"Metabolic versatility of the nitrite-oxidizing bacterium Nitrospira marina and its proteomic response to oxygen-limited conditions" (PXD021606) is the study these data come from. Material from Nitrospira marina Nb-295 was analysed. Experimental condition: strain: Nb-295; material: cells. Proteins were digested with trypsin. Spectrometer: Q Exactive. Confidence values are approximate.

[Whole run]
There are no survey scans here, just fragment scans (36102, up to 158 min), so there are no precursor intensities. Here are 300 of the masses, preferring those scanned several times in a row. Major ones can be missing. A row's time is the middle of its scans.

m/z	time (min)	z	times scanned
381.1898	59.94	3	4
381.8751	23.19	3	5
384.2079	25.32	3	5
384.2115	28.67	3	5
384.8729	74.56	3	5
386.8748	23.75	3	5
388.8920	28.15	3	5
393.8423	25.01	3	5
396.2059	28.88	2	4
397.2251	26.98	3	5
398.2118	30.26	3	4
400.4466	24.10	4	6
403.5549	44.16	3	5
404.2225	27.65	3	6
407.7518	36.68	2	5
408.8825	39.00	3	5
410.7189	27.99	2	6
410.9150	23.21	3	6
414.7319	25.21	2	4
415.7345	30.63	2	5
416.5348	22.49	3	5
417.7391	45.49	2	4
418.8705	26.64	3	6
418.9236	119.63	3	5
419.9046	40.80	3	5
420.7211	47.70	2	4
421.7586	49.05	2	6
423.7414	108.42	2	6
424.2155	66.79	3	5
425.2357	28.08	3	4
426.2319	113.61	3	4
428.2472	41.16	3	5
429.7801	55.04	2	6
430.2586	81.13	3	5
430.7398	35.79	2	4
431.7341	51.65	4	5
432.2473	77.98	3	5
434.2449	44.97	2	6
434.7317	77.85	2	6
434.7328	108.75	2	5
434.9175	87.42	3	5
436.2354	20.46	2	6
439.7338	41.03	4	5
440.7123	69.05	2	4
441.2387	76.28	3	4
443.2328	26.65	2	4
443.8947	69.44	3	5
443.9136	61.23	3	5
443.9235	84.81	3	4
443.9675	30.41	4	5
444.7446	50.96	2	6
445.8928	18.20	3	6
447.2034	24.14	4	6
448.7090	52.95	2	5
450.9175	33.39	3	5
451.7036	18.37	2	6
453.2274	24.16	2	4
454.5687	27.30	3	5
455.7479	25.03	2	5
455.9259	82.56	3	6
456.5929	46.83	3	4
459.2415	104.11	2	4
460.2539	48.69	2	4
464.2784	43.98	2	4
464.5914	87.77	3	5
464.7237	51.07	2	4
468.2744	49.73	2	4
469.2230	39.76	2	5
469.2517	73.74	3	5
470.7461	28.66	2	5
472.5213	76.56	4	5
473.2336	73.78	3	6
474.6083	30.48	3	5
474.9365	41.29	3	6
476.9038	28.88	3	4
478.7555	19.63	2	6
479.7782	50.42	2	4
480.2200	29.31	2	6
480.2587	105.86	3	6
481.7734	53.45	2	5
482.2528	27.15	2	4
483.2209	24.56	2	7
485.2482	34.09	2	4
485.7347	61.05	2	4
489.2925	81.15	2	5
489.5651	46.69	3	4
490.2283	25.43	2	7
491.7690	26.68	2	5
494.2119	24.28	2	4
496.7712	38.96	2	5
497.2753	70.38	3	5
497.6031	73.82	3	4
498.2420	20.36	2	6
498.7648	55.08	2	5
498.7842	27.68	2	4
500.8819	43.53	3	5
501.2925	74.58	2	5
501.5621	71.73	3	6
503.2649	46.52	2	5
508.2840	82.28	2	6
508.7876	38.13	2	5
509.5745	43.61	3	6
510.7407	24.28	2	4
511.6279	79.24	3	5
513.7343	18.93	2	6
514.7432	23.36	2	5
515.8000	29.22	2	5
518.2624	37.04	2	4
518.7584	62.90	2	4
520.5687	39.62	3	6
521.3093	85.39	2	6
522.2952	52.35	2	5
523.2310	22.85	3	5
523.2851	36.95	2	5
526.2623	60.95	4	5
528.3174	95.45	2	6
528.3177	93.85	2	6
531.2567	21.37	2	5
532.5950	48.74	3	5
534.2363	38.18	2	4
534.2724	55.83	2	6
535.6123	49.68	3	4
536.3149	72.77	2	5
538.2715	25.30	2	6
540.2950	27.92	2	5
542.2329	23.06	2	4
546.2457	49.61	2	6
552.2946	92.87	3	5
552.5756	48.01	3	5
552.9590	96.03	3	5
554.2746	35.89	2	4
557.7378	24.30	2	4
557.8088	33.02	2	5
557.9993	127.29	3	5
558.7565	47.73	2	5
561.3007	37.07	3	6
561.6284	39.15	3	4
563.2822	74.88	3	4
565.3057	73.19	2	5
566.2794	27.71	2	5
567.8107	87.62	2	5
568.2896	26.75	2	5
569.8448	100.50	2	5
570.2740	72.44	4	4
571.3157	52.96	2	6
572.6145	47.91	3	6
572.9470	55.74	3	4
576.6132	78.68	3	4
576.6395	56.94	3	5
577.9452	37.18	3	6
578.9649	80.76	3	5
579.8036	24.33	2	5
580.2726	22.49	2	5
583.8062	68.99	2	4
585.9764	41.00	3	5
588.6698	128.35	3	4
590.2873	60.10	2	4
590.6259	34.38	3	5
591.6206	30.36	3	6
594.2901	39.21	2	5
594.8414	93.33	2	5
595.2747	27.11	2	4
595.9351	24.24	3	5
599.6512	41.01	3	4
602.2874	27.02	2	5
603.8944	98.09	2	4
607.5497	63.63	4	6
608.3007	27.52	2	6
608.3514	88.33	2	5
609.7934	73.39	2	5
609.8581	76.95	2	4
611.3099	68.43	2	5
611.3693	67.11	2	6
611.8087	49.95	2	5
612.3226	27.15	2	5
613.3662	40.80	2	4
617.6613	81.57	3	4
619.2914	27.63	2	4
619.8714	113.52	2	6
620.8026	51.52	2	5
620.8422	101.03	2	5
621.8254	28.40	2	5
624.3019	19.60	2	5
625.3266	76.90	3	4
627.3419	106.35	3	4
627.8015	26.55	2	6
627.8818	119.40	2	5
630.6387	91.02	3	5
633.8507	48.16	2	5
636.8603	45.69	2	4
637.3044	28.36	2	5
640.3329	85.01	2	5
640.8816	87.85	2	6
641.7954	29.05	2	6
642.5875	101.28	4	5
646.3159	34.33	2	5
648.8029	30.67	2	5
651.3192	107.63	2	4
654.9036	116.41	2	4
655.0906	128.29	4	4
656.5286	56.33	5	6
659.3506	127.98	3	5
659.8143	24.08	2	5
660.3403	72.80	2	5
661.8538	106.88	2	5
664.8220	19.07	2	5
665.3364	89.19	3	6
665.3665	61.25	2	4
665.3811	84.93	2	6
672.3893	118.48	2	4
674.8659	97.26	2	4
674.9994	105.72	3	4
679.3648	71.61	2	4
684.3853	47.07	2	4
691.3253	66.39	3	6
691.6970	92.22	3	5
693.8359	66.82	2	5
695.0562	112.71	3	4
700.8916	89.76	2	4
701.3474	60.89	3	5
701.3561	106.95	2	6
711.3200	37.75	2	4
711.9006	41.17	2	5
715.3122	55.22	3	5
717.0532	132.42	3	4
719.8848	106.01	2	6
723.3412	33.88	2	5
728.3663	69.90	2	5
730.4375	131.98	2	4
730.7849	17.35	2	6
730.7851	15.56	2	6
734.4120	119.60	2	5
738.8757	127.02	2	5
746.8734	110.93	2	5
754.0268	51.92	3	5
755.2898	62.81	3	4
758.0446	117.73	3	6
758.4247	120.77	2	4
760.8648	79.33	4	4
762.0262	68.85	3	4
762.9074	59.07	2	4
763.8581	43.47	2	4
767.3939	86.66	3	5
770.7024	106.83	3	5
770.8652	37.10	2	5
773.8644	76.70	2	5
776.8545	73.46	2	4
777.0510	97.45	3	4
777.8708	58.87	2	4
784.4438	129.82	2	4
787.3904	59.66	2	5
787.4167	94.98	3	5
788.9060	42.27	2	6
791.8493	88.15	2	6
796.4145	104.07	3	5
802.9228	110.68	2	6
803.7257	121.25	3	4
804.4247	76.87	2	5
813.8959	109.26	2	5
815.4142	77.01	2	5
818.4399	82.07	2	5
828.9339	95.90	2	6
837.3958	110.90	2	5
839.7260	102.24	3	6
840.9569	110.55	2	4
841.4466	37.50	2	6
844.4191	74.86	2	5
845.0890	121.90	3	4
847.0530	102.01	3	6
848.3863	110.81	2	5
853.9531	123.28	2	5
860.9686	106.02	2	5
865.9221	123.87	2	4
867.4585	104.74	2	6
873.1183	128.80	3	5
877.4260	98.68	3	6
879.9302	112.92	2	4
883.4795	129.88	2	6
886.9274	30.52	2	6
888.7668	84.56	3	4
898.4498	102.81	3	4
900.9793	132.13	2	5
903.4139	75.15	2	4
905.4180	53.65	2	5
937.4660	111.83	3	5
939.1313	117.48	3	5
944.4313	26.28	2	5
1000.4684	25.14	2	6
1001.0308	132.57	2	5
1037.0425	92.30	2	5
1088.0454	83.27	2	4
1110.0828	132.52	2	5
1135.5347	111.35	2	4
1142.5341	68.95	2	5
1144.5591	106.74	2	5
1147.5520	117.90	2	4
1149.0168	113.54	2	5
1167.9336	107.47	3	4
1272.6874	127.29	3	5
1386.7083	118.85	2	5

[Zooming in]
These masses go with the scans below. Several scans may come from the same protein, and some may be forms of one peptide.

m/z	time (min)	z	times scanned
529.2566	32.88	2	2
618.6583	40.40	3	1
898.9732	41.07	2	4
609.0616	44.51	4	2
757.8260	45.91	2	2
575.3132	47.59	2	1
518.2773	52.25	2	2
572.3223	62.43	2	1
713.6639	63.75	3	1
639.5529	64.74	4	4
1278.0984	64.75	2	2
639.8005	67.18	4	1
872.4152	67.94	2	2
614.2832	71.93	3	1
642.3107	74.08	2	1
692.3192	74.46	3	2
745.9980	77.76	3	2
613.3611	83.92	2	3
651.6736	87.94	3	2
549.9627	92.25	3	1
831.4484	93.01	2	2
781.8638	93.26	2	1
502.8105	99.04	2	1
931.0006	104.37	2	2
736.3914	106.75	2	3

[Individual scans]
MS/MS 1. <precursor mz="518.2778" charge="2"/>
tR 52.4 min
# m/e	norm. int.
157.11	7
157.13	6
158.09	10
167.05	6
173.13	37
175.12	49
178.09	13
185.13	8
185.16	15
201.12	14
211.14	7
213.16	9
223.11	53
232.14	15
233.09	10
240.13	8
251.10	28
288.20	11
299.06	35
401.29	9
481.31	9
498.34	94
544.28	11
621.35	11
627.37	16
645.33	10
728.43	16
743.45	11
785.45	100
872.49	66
Putative peptide: YSGTEPLLR
Reliability: confident
Peak identities: y1-H2O = 157.11 | y1-NH3 = 158.09 | y1 = 175.12 | internal-PL = 211.14 | a2 = 223.11 | b2-H2O = 233.09 | b2 = 251.10 | y2 = 288.20 | y3 = 401.29 | y4-NH3 = 481.31 | y4 = 498.34 | y5 = 627.37 | y6 = 728.43 | y7 = 785.45 | y8 = 872.49

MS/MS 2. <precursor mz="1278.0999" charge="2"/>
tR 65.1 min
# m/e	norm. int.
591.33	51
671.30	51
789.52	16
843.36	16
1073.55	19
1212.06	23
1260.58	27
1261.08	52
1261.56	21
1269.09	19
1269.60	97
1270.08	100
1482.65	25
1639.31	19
Putative peptide: DRGINDGDYVYVDGNPVDRPYR
Reliability: tentative
Peak identities: y4 = 591.33 | b6 = 671.30 | b8 = 843.36 | y9 = 1073.55 | y21-NH3^2 = 1212.06 | prec-H2O^2 = 1269.09 | b13 = 1482.65

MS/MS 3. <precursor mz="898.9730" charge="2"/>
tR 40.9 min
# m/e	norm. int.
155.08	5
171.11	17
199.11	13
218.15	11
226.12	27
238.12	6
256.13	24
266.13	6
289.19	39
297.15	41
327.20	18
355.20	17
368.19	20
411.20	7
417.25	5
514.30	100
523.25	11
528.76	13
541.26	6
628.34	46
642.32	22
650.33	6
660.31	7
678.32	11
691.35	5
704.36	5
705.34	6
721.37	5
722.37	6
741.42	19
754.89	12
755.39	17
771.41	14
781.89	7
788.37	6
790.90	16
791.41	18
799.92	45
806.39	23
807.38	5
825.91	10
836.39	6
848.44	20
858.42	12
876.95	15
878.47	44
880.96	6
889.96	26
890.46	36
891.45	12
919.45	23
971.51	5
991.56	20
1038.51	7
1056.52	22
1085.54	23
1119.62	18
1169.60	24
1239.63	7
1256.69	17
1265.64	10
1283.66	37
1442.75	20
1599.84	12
Putative peptide: TPGVGEHQLHINPQAAK
Reliability: tentative
Runners-up: TPGVGEHQIHINPQAAK (tentative)
Mass alone cannot separate the I and L versions.
Peak identities (top candidate): internal-PG = 155.08 | a2 = 171.11 | b2 = 199.11 | y2 = 218.15 | internal-PQ = 226.12 | b3-H2O = 238.12 | b3 = 256.13 | internal-HQ = 266.13 | y3 = 289.19 | internal-PQA = 297.15 | a4 = 327.20 | b4 = 355.20 | internal-PQAA = 368.19 | internal-NPQA = 411.20 | y4 = 417.25 | y5 = 514.30 | b6-H2O = 523.25 | b10^2 = 528.76 | b6 = 541.26 | y6 = 628.34 | b12^2 = 642.32 | a7 = 650.33 | b7-H2O = 660.31 | b7 = 678.32 | y7 = 741.42 | b14^2 = 754.89 | b14^2 iso1 = 755.39 | y14^2 = 771.41 | b15-NH3^2 = 781.89 | b8-H2O = 788.37 | y15-H2O^2 = 790.90 | y15-NH3^2 = 791.41 | y15^2 = 799.92 | b8 = 806.39 | b16^2 = 825.91 | y16^2 = 848.44 | y8 = 878.47 | prec-H2O^2 = 889.96 | prec-NH3^2 = 890.46 | b9 = 919.45 | y9 = 991.56 | b10-H2O = 1038.51 | b10 = 1056.52 | y10 = 1119.62 | b11 = 1169.60 | y11 = 1256.69 | b12-H2O = 1265.64 | b12 = 1283.66 | y13 = 1442.75

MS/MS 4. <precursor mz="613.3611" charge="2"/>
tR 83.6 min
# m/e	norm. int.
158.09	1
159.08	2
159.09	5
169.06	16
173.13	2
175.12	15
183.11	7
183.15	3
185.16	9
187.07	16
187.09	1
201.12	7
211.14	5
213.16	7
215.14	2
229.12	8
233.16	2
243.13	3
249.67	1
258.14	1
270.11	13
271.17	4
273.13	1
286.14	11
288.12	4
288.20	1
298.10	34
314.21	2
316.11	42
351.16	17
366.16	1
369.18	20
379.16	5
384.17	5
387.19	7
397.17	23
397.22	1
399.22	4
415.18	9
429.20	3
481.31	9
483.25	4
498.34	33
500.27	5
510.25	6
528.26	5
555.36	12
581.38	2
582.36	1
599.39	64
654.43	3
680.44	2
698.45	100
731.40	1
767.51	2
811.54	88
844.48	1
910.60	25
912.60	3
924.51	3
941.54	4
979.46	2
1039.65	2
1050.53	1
Putative peptide: ADEVIVTPLIR
Reliability: confident
Peak identities: y1-NH3 = 158.09 | a2 = 159.08 | b2-H2O = 169.06 | internal-VT-CO = 173.13 | y1 = 175.12 | internal-VT-H2O = 183.11 | internal-PL-CO = 183.15 | internal-VI-CO = 185.16 | b2 = 187.07 | internal-VT = 201.12 | internal-PL = 211.14 | internal-VI = 213.16 | internal-EV = 229.12 | y2-NH3 = 271.17 | a3 = 288.12 | y2 = 288.20 | b3-H2O = 298.10 | internal-IVT = 314.21 | b3 = 316.11 | a4 = 387.19 | b4-H2O = 397.17 | b4 = 415.18 | y4-NH3 = 481.31 | y4 = 498.34 | a5 = 500.27 | b5-H2O = 510.25 | b5 = 528.26 | y5-H2O = 581.38 | y5-NH3 = 582.36 | y5 = 599.39 | y6-H2O = 680.44 | y6 = 698.45 | y7 = 811.54 | y8 = 910.60 | y9 = 1039.65

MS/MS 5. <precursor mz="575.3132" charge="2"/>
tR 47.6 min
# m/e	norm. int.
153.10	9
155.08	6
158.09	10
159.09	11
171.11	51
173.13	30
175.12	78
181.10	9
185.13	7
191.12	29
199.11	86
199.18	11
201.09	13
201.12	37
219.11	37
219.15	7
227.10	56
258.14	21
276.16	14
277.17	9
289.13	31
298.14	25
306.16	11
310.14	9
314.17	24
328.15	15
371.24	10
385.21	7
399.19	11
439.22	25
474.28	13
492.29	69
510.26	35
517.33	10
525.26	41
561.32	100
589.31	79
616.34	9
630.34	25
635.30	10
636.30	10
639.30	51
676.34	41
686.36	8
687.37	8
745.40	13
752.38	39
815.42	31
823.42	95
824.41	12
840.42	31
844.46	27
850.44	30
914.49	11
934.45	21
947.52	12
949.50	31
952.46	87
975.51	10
Putative peptide: AFVRN(deam)GVVMR
Reliability: confident
Peak identities: y1-NH3 = 158.09 | y1 = 175.12 | a2 = 191.12 | b2 = 219.11 | y2-NH3 = 289.13 | y2 = 306.16 | b4 = 474.28 | y5 = 561.32 | b5 = 589.31 | y6 = 676.34 | b7 = 745.40 | y7-NH3 = 815.42 | b8 = 844.46 | y8-NH3 = 914.49 | b9 = 975.51

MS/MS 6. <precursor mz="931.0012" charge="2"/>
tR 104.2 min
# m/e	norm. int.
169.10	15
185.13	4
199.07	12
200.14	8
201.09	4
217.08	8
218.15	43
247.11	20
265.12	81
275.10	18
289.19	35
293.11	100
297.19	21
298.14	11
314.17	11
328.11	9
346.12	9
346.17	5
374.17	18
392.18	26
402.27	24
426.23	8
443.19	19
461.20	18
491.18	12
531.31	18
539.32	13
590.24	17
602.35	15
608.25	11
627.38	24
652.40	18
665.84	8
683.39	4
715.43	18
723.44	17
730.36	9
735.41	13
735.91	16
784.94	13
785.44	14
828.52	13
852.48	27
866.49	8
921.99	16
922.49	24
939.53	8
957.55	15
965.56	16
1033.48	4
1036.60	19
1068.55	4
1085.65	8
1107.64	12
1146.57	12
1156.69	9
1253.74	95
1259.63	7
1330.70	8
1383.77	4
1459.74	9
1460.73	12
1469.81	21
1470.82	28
Putative peptide: EYVSEPAKQ(deam)LLAELAAK
Reliability: confident
Peak identities: internal-PA = 169.10 | internal-LA = 185.13 | internal-SE-H2O = 199.07 | y2-H2O = 200.14 | internal-AE = 201.09 | internal-SE = 217.08 | y2 = 218.15 | a2 = 265.12 | b2-H2O = 275.10 | y3 = 289.19 | b2 = 293.11 | internal-PAK = 297.19 | internal-EPA = 298.14 | internal-LAE = 314.17 | b3-H2O = 374.17 | b3 = 392.18 | y4 = 402.27 | internal-EPAK = 426.23 | b4-H2O = 461.20 | y5 = 531.31 | internal-PAKQ(deam)L = 539.32 | b5-H2O = 590.24 | y6 = 602.35 | b5 = 608.25 | y12^2 = 627.38 | internal-PAKQ(deam)LL = 652.40 | b12^2 = 665.84 | y13-NH3^2 = 683.39 | y7 = 715.43 | b13^2 = 730.36 | y14^2 = 735.41 | y14^2 iso1 = 735.91 | y15^2 = 784.94 | y15^2 iso1 = 785.44 | y8 = 828.52 | y16^2 = 866.49 | prec-H2O^2 = 921.99 | prec-NH3^2 = 922.49 | y9-H2O = 939.53 | y9 = 957.55 | b9 = 1033.48 | y10 = 1085.65 | b10 = 1146.57 | y11 = 1156.69 | y12 = 1253.74 | b11 = 1259.63 | b12 = 1330.70 | b13 = 1459.74 | b13 iso1 = 1460.73 | y14 = 1469.81 | y14 iso1 = 1470.82

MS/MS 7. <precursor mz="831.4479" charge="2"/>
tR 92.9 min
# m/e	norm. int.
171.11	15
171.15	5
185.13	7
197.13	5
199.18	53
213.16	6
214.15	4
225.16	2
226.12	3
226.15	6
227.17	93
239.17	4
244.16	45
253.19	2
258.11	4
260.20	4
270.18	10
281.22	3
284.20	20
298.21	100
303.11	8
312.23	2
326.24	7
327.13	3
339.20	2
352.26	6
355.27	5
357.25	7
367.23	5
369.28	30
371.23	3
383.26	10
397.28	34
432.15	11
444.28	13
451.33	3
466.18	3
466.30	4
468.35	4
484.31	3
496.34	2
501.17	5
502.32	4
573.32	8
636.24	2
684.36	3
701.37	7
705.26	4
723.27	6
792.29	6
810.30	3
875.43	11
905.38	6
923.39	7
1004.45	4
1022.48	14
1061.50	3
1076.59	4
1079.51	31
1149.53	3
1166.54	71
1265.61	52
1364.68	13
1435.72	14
Putative peptide: LIAVVSGFC(pam)QESLPK
Reliability: fairly confident
Peak identities: internal-AV = 171.11 | internal-IA = 185.13 | a2 = 199.18 | y2-H2O = 226.15 | b2 = 227.17 | y2 = 244.16 | internal-QE = 258.11 | internal-AVV = 270.18 | internal-IAV = 284.20 | b3 = 298.21 | internal-C(pam)Q = 303.11 | y3 = 357.25 | a4 = 369.28 | internal-IAVV = 383.26 | b4 = 397.28 | internal-C(pam)QE = 432.15 | y4 = 444.28 | internal-SGFC(pam) = 466.18 | a5 = 468.35 | b5 = 496.34 | y5 = 573.32 | y6-NH3 = 684.36 | y6 = 701.37 | y7 = 875.43 | y8 = 1022.48 | y9-H2O = 1061.50 | y9 = 1079.51 | y10 = 1166.54 | y11 = 1265.61 | y12 = 1364.68 | y13 = 1435.72

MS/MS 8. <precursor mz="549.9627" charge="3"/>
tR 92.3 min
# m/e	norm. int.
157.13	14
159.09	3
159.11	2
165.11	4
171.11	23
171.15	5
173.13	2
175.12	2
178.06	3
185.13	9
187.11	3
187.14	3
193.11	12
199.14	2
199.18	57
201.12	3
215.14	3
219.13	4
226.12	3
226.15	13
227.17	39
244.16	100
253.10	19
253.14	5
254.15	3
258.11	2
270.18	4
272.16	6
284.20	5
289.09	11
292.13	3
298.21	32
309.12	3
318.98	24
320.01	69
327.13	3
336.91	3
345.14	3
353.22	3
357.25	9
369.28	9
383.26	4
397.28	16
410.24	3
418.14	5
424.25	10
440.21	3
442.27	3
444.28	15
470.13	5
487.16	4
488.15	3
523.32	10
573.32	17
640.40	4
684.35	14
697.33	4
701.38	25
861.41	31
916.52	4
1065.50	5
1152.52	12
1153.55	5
Against scan 7, the neutral mass is about 14.01 Da lighter. The peaks in common include that scan's b2, b3, b4, y2, y3, y4, y5 and y6. Moved by the same mass: that scan's y7 to 861.41, y9 to 1065.50, y10 to 1152.52.
Putative peptide: LIAVVSGFC(cam)QESLPK
Reliability: confident
Peak identities: internal-IA-CO = 157.13 | internal-VS-CO = 159.11 | internal-AV = 171.11 | internal-VV-CO = 171.15 | internal-SL-CO = 173.13 | internal-IA = 185.13 | internal-VS = 187.11 | internal-VV = 199.14 | a2 = 199.18 | internal-SL = 201.12 | y2-H2O = 226.15 | b2 = 227.17 | y2 = 244.16 | internal-QE = 258.11 | internal-AVV = 270.18 | internal-IAV = 284.20 | internal-C(cam)Q = 289.09 | internal-SGF = 292.13 | b3 = 298.21 | internal-QES-H2O = 327.13 | internal-QES = 345.14 | y3 = 357.25 | a4 = 369.28 | internal-IAVV = 383.26 | b4 = 397.28 | internal-C(cam)QE = 418.14 | y4 = 444.28 | y5 = 573.32 | b7 = 640.40 | y6-NH3 = 684.35 | y6 = 701.38 | y7 = 861.41 | y9 = 1065.50 | y10 = 1152.52

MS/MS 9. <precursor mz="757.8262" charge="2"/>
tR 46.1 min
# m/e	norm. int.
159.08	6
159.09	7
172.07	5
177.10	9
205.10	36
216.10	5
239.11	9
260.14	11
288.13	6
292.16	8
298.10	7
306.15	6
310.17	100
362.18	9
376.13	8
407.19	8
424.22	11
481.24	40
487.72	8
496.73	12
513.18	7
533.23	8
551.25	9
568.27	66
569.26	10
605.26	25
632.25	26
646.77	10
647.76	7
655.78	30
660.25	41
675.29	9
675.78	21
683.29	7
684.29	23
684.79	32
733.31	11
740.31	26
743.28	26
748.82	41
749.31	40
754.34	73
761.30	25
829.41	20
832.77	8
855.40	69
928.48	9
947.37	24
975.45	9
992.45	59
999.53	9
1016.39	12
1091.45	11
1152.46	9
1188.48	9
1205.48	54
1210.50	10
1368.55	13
Putative peptide: FGTGC(cam)HTWSGNYK
Reliability: confident
Peak identities: internal-GT = 159.08 | W immonium = 159.09 | internal-GN = 172.07 | a2 = 177.10 | b2 = 205.10 | internal-GTG = 216.10 | internal-HT = 239.11 | b3-H2O = 288.13 | y2-H2O = 292.16 | internal-C(cam)H = 298.10 | b3 = 306.15 | y2 = 310.17 | internal-GTGC(cam) = 376.13 | y3-NH3 = 407.19 | y3 = 424.22 | y4 = 481.24 | y8-H2O^2 = 487.72 | y8^2 = 496.73 | y5-NH3 = 551.25 | y5 = 568.27 | y10^2 = 605.26 | a6 = 632.25 | y11-H2O^2 = 646.77 | y11^2 = 655.78 | b6 = 660.25 | y12-H2O^2 = 675.29 | b12-H2O^2 = 675.78 | y12^2 = 684.29 | y12^2 iso1 = 684.79 | a7 = 733.31 | b7-H2O = 743.28 | prec-H2O^2 = 748.82 | prec-NH3^2 = 749.31 | y6 = 754.34 | b7 = 761.30 | y7 = 855.40 | b8 = 947.37 | y8-NH3 = 975.45 | y8 = 992.45 | b9-H2O = 1016.39 | b10 = 1091.45 | b11 = 1205.48 | b12 = 1368.55

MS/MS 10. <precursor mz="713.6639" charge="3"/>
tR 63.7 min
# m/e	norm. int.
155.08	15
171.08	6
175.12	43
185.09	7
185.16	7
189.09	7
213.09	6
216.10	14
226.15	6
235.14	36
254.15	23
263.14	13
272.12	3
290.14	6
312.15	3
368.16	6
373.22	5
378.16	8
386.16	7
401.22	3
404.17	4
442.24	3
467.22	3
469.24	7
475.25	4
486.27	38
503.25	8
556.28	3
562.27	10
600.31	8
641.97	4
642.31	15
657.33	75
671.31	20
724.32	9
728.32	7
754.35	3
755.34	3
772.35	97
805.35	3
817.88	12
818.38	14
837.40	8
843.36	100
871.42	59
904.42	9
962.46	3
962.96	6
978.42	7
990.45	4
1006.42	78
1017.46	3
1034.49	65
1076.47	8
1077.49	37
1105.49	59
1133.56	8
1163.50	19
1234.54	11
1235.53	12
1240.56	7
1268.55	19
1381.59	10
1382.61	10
Putative peptide: DRGINDGDYVYVDGNPVDR
Reliability: confident
Peak identities: y1 = 175.12 | internal-YV-CO = 235.14 | internal-YV = 263.14 | internal-VDG = 272.12 | y2 = 290.14 | internal-PVD = 312.15 | y7-NH3^2 = 378.16 | internal-VDGN = 386.16 | b4 = 442.24 | y4-NH3 = 469.24 | y4 = 486.27 | b5 = 556.28 | y5 = 600.31 | y6 = 657.33 | b6 = 671.31 | b7 = 728.32 | y7-H2O = 754.35 | y7 = 772.35 | b8 = 843.36 | y8 = 871.42 | a9 = 978.42 | b9 = 1006.42 | y9-NH3 = 1017.46 | y9 = 1034.49 | a10 = 1077.49 | b10 = 1105.49 | y10 = 1133.56 | b11 = 1268.55

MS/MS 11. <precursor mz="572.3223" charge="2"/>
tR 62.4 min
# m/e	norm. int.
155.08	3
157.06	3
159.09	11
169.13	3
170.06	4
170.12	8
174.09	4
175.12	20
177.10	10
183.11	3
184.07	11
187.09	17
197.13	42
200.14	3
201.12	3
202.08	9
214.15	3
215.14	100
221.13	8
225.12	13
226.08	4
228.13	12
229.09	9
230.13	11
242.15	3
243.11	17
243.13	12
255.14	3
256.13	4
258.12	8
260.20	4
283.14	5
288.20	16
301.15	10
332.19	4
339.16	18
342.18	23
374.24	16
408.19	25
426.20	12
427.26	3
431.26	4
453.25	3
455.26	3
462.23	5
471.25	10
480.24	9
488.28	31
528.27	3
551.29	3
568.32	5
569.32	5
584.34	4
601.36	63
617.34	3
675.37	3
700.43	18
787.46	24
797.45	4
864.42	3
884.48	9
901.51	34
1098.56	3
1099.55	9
Putative peptide: no reliable match

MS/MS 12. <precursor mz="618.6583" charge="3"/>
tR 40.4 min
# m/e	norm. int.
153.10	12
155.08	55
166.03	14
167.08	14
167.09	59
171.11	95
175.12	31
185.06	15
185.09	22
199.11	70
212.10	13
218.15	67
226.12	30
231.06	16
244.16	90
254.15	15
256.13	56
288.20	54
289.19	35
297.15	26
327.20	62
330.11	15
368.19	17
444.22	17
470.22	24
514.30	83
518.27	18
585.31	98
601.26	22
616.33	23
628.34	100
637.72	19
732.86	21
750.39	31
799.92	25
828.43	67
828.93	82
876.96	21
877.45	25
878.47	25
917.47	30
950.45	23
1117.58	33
Putative peptide: TPGVGEH(cam)QLHINPQAAK
Reliability: tentative
Runners-up: TPGVGEHQLH(cam)INPQAAK (doubtful); TPGVGE(cam)HQLHINPQAAK (doubtful); TPGVGE(cam)HQIHINPQAAK (doubtful)
Peak identities (top candidate): a2 = 171.11 | b2 = 199.11 | y2 = 218.15 | internal-PGV = 254.15 | b3 = 256.13 | y3 = 289.19 | internal-PQA = 297.15 | internal-PQAA = 368.19 | y5 = 514.30 | y6 = 628.34 | y13^2 = 750.39 | y14^2 = 799.92 | y15^2 = 828.43 | y15^2 iso1 = 828.93 | y16^2 = 876.96

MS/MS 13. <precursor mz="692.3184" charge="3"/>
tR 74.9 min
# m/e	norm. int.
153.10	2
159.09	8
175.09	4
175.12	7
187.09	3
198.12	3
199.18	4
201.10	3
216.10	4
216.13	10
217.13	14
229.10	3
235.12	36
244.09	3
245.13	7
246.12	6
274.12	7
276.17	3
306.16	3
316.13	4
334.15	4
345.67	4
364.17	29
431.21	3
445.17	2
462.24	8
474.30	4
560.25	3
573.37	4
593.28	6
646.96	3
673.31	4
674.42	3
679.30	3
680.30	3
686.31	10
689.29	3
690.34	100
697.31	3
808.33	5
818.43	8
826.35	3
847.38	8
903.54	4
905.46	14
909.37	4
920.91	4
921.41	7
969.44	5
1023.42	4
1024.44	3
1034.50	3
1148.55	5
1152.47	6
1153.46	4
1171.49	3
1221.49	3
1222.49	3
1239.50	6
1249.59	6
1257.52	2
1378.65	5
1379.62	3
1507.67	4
Putative peptide: HPFWEETNESKPMWTR
Reliability: confident
Peak identities: W immonium = 159.09 | y1 = 175.12 | internal-SK-H2O = 198.12 | internal-PM-CO = 201.10 | internal-TN = 216.10 | internal-SK = 216.13 | internal-PF-CO = 217.13 | internal-PM = 229.10 | b2 = 235.12 | internal-NE = 244.09 | internal-PF = 245.13 | y2 = 276.17 | internal-FW-CO = 306.16 | internal-WE = 316.13 | internal-FW = 334.15 | y5^2 = 345.67 | b3-H2O = 364.17 | internal-PFW = 431.21 | internal-WEE = 445.17 | y3 = 462.24 | internal-PFWE = 560.25 | y4 = 593.28 | y5-NH3 = 673.31 | b5-H2O = 679.30 | prec-H2O^3 = 686.31 | internal-PFWEE = 689.29 | y5 = 690.34 | b5 = 697.31 | b6-H2O = 808.33 | y6 = 818.43 | b6 = 826.35 | y13^2 = 847.38 | y7 = 905.46 | y14^2 = 920.91 | y14^2 iso1 = 921.41 | y15^2 = 969.44 | y8 = 1034.50 | y9 = 1148.55 | b9-H2O = 1152.47 | b9-NH3 = 1153.46 | b10-H2O = 1239.50 | y10 = 1249.59 | b10 = 1257.52 | y11 = 1378.65 | y12 = 1507.67

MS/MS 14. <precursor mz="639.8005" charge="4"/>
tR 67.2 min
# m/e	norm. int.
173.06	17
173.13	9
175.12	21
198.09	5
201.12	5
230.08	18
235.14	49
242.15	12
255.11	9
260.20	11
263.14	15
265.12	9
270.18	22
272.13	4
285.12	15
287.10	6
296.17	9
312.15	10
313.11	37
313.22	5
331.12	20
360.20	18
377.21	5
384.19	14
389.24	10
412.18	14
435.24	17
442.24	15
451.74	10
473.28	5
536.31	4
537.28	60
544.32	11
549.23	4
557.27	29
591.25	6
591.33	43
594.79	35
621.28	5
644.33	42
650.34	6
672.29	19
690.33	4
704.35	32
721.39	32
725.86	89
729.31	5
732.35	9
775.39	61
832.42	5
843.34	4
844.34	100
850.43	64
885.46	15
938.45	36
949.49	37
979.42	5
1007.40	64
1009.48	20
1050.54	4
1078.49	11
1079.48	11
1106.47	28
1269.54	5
Putative peptide: DRGIN(deam)DGDYVYVDGNPVDRPYR
Reliability: confident
Peak identities: internal-DG = 173.06 | y1 = 175.12 | internal-YV-CO = 235.14 | b2-NH3 = 255.11 | internal-YV = 263.14 | b2 = 272.13 | internal-DGN = 287.10 | y4^2 = 296.17 | internal-PVD = 312.15 | y3 = 435.24 | b4 = 442.24 | y7^2 = 451.74 | y9^2 = 537.28 | b5 = 557.27 | y4 = 591.33 | y10^2 = 594.79 | y11^2 = 644.33 | b6 = 672.29 | y12^2 = 725.86 | b7 = 729.31 | y13^2 = 775.39 | b8 = 844.34 | y7-NH3 = 885.46 | b9 = 1007.40 | b10 = 1106.47 | b11 = 1269.54

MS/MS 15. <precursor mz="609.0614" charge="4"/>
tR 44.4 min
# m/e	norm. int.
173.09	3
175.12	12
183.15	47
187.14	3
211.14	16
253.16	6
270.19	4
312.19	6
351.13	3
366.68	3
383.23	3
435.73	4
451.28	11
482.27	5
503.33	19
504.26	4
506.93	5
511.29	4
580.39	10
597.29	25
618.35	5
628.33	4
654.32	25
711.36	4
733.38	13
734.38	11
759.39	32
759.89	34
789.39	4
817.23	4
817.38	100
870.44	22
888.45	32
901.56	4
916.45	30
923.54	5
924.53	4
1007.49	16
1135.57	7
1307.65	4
Putative peptide: VRPDDYGIPITAQHHDDKTVR
Reliability: fairly confident
Peak identities: y1 = 175.12 | internal-PIT = 312.19 | internal-PITA = 383.23 | y7^2 = 435.73 | y4 = 503.33 | y8^2 = 504.26 | internal-PITAQ = 511.29 | y5 = 618.35 | y11^2 = 654.32 | y6 = 733.38 | y13^2 = 759.39 | y13^2 iso1 = 759.89 | y7 = 870.44 | b8 = 916.45 | y8 = 1007.49 | y9 = 1135.57 | y11 = 1307.65

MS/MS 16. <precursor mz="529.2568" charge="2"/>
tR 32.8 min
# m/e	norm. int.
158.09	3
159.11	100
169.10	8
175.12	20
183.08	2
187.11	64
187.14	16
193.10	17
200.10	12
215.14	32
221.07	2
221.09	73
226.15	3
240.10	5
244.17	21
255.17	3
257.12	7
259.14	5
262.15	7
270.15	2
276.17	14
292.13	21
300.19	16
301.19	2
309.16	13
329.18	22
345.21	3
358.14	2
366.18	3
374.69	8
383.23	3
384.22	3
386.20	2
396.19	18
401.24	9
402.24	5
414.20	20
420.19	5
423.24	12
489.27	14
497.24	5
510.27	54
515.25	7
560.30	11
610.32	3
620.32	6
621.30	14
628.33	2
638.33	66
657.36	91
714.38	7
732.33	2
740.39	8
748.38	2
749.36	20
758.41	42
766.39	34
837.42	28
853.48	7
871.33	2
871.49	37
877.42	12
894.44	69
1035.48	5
Putative peptide: YGAQQSFTR
Reliability: confident
Peak identities: y1-NH3 = 158.09 | y1 = 175.12 | a2 = 193.10 | internal-AQ = 200.10 | b2 = 221.09 | internal-QQ = 257.12 | y2-NH3 = 259.14 | y2 = 276.17 | b3 = 292.13 | y6-H2O^2 = 374.69 | b4 = 420.19 | y3 = 423.24 | y4 = 510.27 | y5-H2O = 620.32 | y5-NH3 = 621.30 | y5 = 638.33 | y6-H2O = 748.38 | y6-NH3 = 749.36 | y6 = 766.39 | y7 = 837.42 | y8-NH3 = 877.42 | y8 = 894.44

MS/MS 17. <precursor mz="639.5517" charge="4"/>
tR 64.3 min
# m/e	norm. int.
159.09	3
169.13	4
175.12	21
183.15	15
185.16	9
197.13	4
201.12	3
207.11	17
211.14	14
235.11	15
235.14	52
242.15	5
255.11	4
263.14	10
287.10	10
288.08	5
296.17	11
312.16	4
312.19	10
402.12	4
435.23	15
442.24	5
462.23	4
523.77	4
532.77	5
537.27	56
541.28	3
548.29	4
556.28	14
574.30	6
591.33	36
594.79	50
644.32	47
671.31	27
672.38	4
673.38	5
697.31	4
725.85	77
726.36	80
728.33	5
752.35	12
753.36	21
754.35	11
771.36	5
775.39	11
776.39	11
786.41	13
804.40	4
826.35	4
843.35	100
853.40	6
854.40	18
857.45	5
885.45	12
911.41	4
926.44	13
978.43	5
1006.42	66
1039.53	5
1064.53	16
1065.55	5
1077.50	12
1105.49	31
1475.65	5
Compared with scan 14, this peptide measures about 1.00 Da lighter. Recurring here: that scan's y3, y4, y4^2, y9^2, y10^2, y11^2, y12^2 and y13^2. Moved by the same mass: that scan's b5 to 556.28, b6 to 671.31, b7 to 728.33, b8 to 843.35, b9 to 1006.42.
Putative peptide: DRGINDGDYVYVDGNPVDRPYR
Reliability: confident
Peak identities: internal-PV-CO = 169.13 | y1 = 175.12 | internal-PV = 197.13 | internal-YV-CO = 235.14 | b2-NH3 = 255.11 | internal-YV = 263.14 | internal-NDG = 287.10 | internal-DGD = 288.08 | y4^2 = 296.17 | internal-PVD = 312.16 | internal-NDGD = 402.12 | y3 = 435.23 | b4 = 442.24 | y9^2 = 537.27 | b5 = 556.28 | y4 = 591.33 | y10^2 = 594.79 | y11^2 = 644.32 | b6 = 671.31 | y12^2 = 725.85 | y12^2 iso1 = 726.36 | b7 = 728.33 | y13^2 = 775.39 | b8 = 843.35 | y7-NH3 = 885.45 | a9 = 978.43 | b9 = 1006.42 | a10 = 1077.50 | b10 = 1105.49

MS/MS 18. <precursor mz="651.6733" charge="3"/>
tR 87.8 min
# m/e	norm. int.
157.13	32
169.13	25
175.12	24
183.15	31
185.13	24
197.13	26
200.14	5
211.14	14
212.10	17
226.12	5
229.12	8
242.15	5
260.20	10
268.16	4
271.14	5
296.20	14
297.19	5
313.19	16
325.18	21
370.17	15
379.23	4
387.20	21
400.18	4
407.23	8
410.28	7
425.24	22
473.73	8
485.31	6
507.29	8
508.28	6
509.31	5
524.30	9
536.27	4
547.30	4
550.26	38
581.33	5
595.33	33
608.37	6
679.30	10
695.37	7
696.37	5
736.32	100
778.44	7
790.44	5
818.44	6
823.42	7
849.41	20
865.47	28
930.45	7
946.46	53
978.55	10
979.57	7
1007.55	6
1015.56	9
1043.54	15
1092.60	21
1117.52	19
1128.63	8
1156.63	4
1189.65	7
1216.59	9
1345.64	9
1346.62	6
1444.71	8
Putative peptide: ALQPVVEVGNPLGEYPDR
Reliability: confident
Peak identities: a2 = 157.13 | internal-PV-CO = 169.13 | y1 = 175.12 | internal-PL-CO = 183.15 | b2 = 185.13 | internal-PV = 197.13 | internal-PL = 211.14 | internal-NP = 212.10 | internal-QP = 226.12 | internal-VE = 229.12 | internal-LQ = 242.15 | internal-PLG = 268.16 | internal-VGN = 271.14 | internal-PVV = 296.20 | b3 = 313.19 | internal-QPV = 325.18 | y3-NH3 = 370.17 | y3 = 387.20 | internal-EVGN = 400.18 | internal-PVVE = 425.24 | y8^2 = 473.73 | b5 = 509.31 | internal-PVVEV = 524.30 | y4 = 550.26 | internal-PVVEVG = 581.33 | b6 = 608.37 | y5 = 679.30 | y6 = 736.32 | y7 = 849.41 | y8 = 946.46 | b10 = 1007.55 | y10 = 1117.52 | y11 = 1216.59 | y12 = 1345.64 | y13 = 1444.71

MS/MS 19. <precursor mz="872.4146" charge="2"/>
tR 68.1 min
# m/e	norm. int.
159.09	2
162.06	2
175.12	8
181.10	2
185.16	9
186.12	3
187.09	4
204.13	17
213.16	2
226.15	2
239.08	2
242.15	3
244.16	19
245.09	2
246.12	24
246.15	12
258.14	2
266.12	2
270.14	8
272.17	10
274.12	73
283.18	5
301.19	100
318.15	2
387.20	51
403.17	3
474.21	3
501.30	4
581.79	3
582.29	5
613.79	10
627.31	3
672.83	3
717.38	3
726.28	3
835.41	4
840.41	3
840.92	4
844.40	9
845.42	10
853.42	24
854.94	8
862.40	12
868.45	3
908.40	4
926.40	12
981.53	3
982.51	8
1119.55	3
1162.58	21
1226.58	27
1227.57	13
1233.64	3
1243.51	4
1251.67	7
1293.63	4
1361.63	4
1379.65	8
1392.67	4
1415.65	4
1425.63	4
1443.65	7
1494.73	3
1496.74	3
Putative peptide: SWLMPM(ox)HQTDSLPGK
Reliability: confident
Peak identities: W immonium = 159.09 | y2-H2O = 186.12 | y2 = 204.13 | internal-PM(ox) = 245.09 | a2 = 246.12 | internal-HQ = 266.12 | b2 = 274.12 | y3-H2O = 283.18 | y3 = 301.19 | b3 = 387.20 | y5 = 501.30 | y11-CH4SO^2 = 581.79 | y11^2 = 613.79 | y7 = 717.38 | prec-CH4SO^2 = 840.41 | prec-CH4SO^2 iso1 = 840.92 | y9 = 982.51 | y11-CH4SO = 1162.58 | y11 = 1226.58 | b10 = 1243.51 | y12-CH4SO = 1293.63 | b12-H2O = 1425.63 | b12 = 1443.65

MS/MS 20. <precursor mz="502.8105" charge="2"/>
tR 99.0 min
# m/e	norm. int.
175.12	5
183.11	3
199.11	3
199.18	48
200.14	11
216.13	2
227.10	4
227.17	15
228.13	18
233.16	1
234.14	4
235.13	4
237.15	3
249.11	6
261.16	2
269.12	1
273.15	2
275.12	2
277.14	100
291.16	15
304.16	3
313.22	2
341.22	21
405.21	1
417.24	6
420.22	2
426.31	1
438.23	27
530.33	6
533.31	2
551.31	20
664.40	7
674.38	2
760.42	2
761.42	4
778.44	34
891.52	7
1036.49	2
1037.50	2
Putative peptide: LLNLIFGSK
Reliability: confident
Peak identities: a2 = 199.18 | internal-LN-CO = 200.14 | y2-H2O = 216.13 | b2 = 227.17 | internal-LN = 228.13 | internal-IF-CO = 233.16 | y2 = 234.14 | internal-IF = 261.16 | y3-H2O = 273.15 | y3 = 291.16 | a3 = 313.22 | b3 = 341.22 | internal-IFGS = 405.21 | y4-H2O = 420.22 | y4 = 438.23 | y5-H2O = 533.31 | y5 = 551.31 | y6 = 664.40 | y7-NH3 = 761.42 | y7 = 778.44 | y8 = 891.52

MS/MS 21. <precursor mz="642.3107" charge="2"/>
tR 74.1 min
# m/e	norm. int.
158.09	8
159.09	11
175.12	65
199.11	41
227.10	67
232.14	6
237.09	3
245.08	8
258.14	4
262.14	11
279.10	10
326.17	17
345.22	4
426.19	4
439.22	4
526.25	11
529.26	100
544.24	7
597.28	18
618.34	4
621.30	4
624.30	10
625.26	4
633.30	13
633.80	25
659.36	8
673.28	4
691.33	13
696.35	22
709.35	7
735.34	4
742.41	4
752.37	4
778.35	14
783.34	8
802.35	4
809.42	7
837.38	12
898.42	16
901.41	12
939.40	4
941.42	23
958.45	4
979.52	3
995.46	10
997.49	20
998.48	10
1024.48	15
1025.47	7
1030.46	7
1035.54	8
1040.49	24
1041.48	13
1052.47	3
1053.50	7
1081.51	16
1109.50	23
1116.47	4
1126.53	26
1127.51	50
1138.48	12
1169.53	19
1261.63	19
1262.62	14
Putative peptide: unassigned

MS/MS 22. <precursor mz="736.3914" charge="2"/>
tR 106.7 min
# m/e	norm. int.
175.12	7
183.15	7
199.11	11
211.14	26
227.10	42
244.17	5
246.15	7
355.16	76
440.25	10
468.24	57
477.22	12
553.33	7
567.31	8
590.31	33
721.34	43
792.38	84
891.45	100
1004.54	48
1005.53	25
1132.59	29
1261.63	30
Putative peptide: IPEQVVAMLAC(pam)AR
Reliability: leaning
Peak identities: y1 = 175.12 | a2 = 183.15 | b2 = 211.14 | y2 = 246.15 | internal-PEQ = 355.16 | a4 = 440.25 | b4 = 468.24 | b5 = 567.31 | y10 = 1132.59 | y11 = 1261.63

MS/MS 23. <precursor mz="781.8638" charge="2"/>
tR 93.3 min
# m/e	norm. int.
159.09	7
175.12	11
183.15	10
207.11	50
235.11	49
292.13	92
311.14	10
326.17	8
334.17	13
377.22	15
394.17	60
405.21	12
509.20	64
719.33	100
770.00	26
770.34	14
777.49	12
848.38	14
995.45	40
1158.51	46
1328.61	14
Putative peptide: AYGLYFEPLN(deam)C(cam)SK
Reliability: confident
Peak identities: a2 = 207.11 | b2 = 235.11 | b3 = 292.13 | internal-YF = 311.14 | internal-PLN(deam) = 326.17 | internal-YGL = 334.17 | a4 = 377.22 | y3 = 394.17 | b4 = 405.21 | y4 = 509.20 | y6 = 719.33 | y7 = 848.38 | y8 = 995.45 | y9 = 1158.51 | y11 = 1328.61

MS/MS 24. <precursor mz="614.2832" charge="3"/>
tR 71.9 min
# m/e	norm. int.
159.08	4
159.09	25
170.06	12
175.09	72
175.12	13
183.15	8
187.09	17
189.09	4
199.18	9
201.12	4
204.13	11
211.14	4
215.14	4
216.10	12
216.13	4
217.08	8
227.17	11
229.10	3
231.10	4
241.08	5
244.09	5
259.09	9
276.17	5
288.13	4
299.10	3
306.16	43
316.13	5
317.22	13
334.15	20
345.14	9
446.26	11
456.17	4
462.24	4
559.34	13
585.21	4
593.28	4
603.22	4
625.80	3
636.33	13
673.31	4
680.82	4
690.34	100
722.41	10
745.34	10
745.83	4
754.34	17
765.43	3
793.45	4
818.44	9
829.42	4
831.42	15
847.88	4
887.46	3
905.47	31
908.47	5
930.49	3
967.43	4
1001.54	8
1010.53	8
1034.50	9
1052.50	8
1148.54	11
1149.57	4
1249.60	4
Compared with scan 13, this peptide measures about 234.11 Da lighter. Shared peaks include scan 13's y2, y3, y5, y6, y7, y8, y9 and y10.
Putative peptide: FWEETNESKPMWTR
Reliability: confident
Peak identities: W immonium = 159.09 | y1 = 175.12 | internal-ES-CO = 189.09 | internal-TN = 216.10 | internal-SK = 216.13 | internal-ES = 217.08 | internal-PM = 229.10 | internal-ET = 231.10 | internal-EE-H2O = 241.08 | internal-NE = 244.09 | internal-EE = 259.09 | y2 = 276.17 | internal-WT = 288.13 | a2 = 306.16 | internal-WE = 316.13 | b2 = 334.15 | internal-ETN = 345.14 | y3 = 462.24 | y5-NH3 = 673.31 | y11-H2O^2 = 680.82 | y5 = 690.34 | y12-H2O^2 = 745.34 | y12-NH3^2 = 745.83 | y12^2 = 754.34 | y6 = 818.44 | y7 = 905.47 | y8 = 1034.50 | y9 = 1148.54 | y10 = 1249.60

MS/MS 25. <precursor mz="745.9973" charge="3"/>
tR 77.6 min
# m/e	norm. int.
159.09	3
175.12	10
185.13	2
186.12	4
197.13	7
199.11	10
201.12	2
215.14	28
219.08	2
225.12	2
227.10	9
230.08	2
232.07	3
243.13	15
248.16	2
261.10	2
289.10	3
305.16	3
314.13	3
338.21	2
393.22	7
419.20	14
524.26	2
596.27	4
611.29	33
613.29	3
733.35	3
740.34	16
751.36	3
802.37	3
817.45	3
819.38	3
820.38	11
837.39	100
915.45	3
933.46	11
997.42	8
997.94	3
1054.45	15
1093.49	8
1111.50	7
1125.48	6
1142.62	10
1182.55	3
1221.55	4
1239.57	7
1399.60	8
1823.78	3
Putative peptide: ELIEQ(deam)HSLC(cam)AGC(cam)PESMAFR
Reliability: fairly confident
Peak identities: y1 = 175.12 | internal-PE-CO = 199.11 | internal-SL = 201.12 | a2 = 215.14 | internal-SM = 219.08 | b2-H2O = 225.12 | internal-PE = 227.10 | internal-C(cam)A = 232.07 | b2 = 243.13 | internal-C(cam)AG = 289.10 | y2-NH3 = 305.16 | internal-PES = 314.13 | b3-H2O = 338.21 | y3 = 393.22 | y7^2 = 419.20 | y4 = 524.26 | y5 = 611.29 | b6-H2O = 733.35 | y6 = 740.34 | b6 = 751.36 | y7-H2O = 819.38 | b7-H2O = 820.38 | y7 = 837.39 | b8-H2O = 933.46 | y8 = 997.42 | y9 = 1054.45 | b9-H2O = 1093.49 | b9 = 1111.50 | y10 = 1125.48 | b10 = 1182.55 | b11-H2O = 1221.55 | b11 = 1239.57 | b12 = 1399.60

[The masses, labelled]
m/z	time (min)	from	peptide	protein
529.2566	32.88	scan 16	YGAQQSFTR	Putative Nitrite oxidoreductase, alpha subunit (A0A0K2GIY8)
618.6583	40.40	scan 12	TPGVGEH(cam)QLHINPQAAK (uncertain)	Putative Nitrite oxidoreductase, alpha subunit (A0A0K2GIY8), if the peptide is right
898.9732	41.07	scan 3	TPGVGEHQLHINPQAAK (I or L uncertain)	Putative Nitrite oxidoreductase, alpha subunit (A0A0K2GIY8)
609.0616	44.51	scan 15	VRPDDYGIPITAQHHDDKTVR	a variant or close relative of Putative Nitrite oxidoreductase, alpha subunit (A0A0K2GIY8)
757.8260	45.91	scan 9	FGTGC(cam)HTWSGNYK	a variant or close relative of Putative Nitrite oxidoreductase, alpha subunit (A0A0K2GIY8)
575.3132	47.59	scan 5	AFVRN(deam)GVVMR	Putative Nitrite oxidoreductase, alpha subunit (A0A0K2GIY8)
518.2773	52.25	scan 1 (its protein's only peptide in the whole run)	YSGTEPLLR	glmM (rests on one peptide)
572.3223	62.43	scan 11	unlabelled	-
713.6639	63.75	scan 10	DRGINDGDYVYVDGNPVDR	Putative Nitrite oxidoreductase, alpha subunit (A0A0K2GIY8)
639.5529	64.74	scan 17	DRGINDGDYVYVDGNPVDRPYR	Putative Nitrite oxidoreductase, alpha subunit (A0A0K2GIY8)
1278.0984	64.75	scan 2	DRGINDGDYVYVDGNPVDRPYR (uncertain)	Putative Nitrite oxidoreductase, alpha subunit (A0A0K2GIY8), if the peptide is right
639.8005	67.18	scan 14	DRGIN(deam)DGDYVYVDGNPVDRPYR	Putative Nitrite oxidoreductase, alpha subunit (A0A0K2GIY8)
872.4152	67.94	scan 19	SWLMPM(ox)HQTDSLPGK	a variant or close relative of Putative Nitrite oxidoreductase, alpha subunit (A0A0K2GIY8)
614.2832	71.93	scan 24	FWEETNESKPMWTR	Putative Nitrite oxidoreductase, alpha subunit (A0A0K2GIY8)
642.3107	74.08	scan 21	unlabelled	-
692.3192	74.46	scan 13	HPFWEETNESKPMWTR	Putative Nitrite oxidoreductase, alpha subunit (A0A0K2GIY8)
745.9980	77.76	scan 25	ELIEQ(deam)HSLC(cam)AGC(cam)PESMAFR	porB
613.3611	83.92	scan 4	ADEVIVTPLIR	aclA
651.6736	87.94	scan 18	ALQPVVEVGNPLGEYPDR	Putative Nitrite oxidoreductase, alpha subunit (A0A0K2GIY8)
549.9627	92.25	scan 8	LIAVVSGFC(cam)QESLPK	a variant or close relative of aclA
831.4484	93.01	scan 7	LIAVVSGFC(pam)QESLPK	a variant or close relative of aclA
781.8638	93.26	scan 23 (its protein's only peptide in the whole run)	AYGLYFEPLN(deam)C(cam)SK	bcp2 (rests on one peptide)
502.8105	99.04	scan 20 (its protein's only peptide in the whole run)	LLNLIFGSK	secA (rests on one peptide)
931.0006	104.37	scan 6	EYVSEPAKQ(deam)LLAELAAK	porB
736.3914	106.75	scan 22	IPEQVVAMLAC(pam)AR (uncertain)	acsA, if the peptide is right

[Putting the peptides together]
- Scans 3, 5, 9, 10, 13, 14, 15, 16, 17, 18, 19 and 24: 11 peptides of Putative Nitrite oxidoreductase, alpha subunit (NITMOv2_4534, A0A0K2GIY8, Nitrospira moscoviensis) or of its close relatives. Scans 2 and 12 may belong here too.
- Scans 4, 7 and 8: 2 peptides of ATP citrate lyase, alpha subunit (aclA, A0A0K2G940, Nitrospira moscoviensis) or of its close relatives.
- Scans 6 and 25: 2 peptides of Pyruvate:ferredoxin oxidoreductase, beta subunit (porB, A0A0K2G8G1, Nitrospira moscoviensis). These scans cover residues 44-62 and 269-285 of its 302 residues.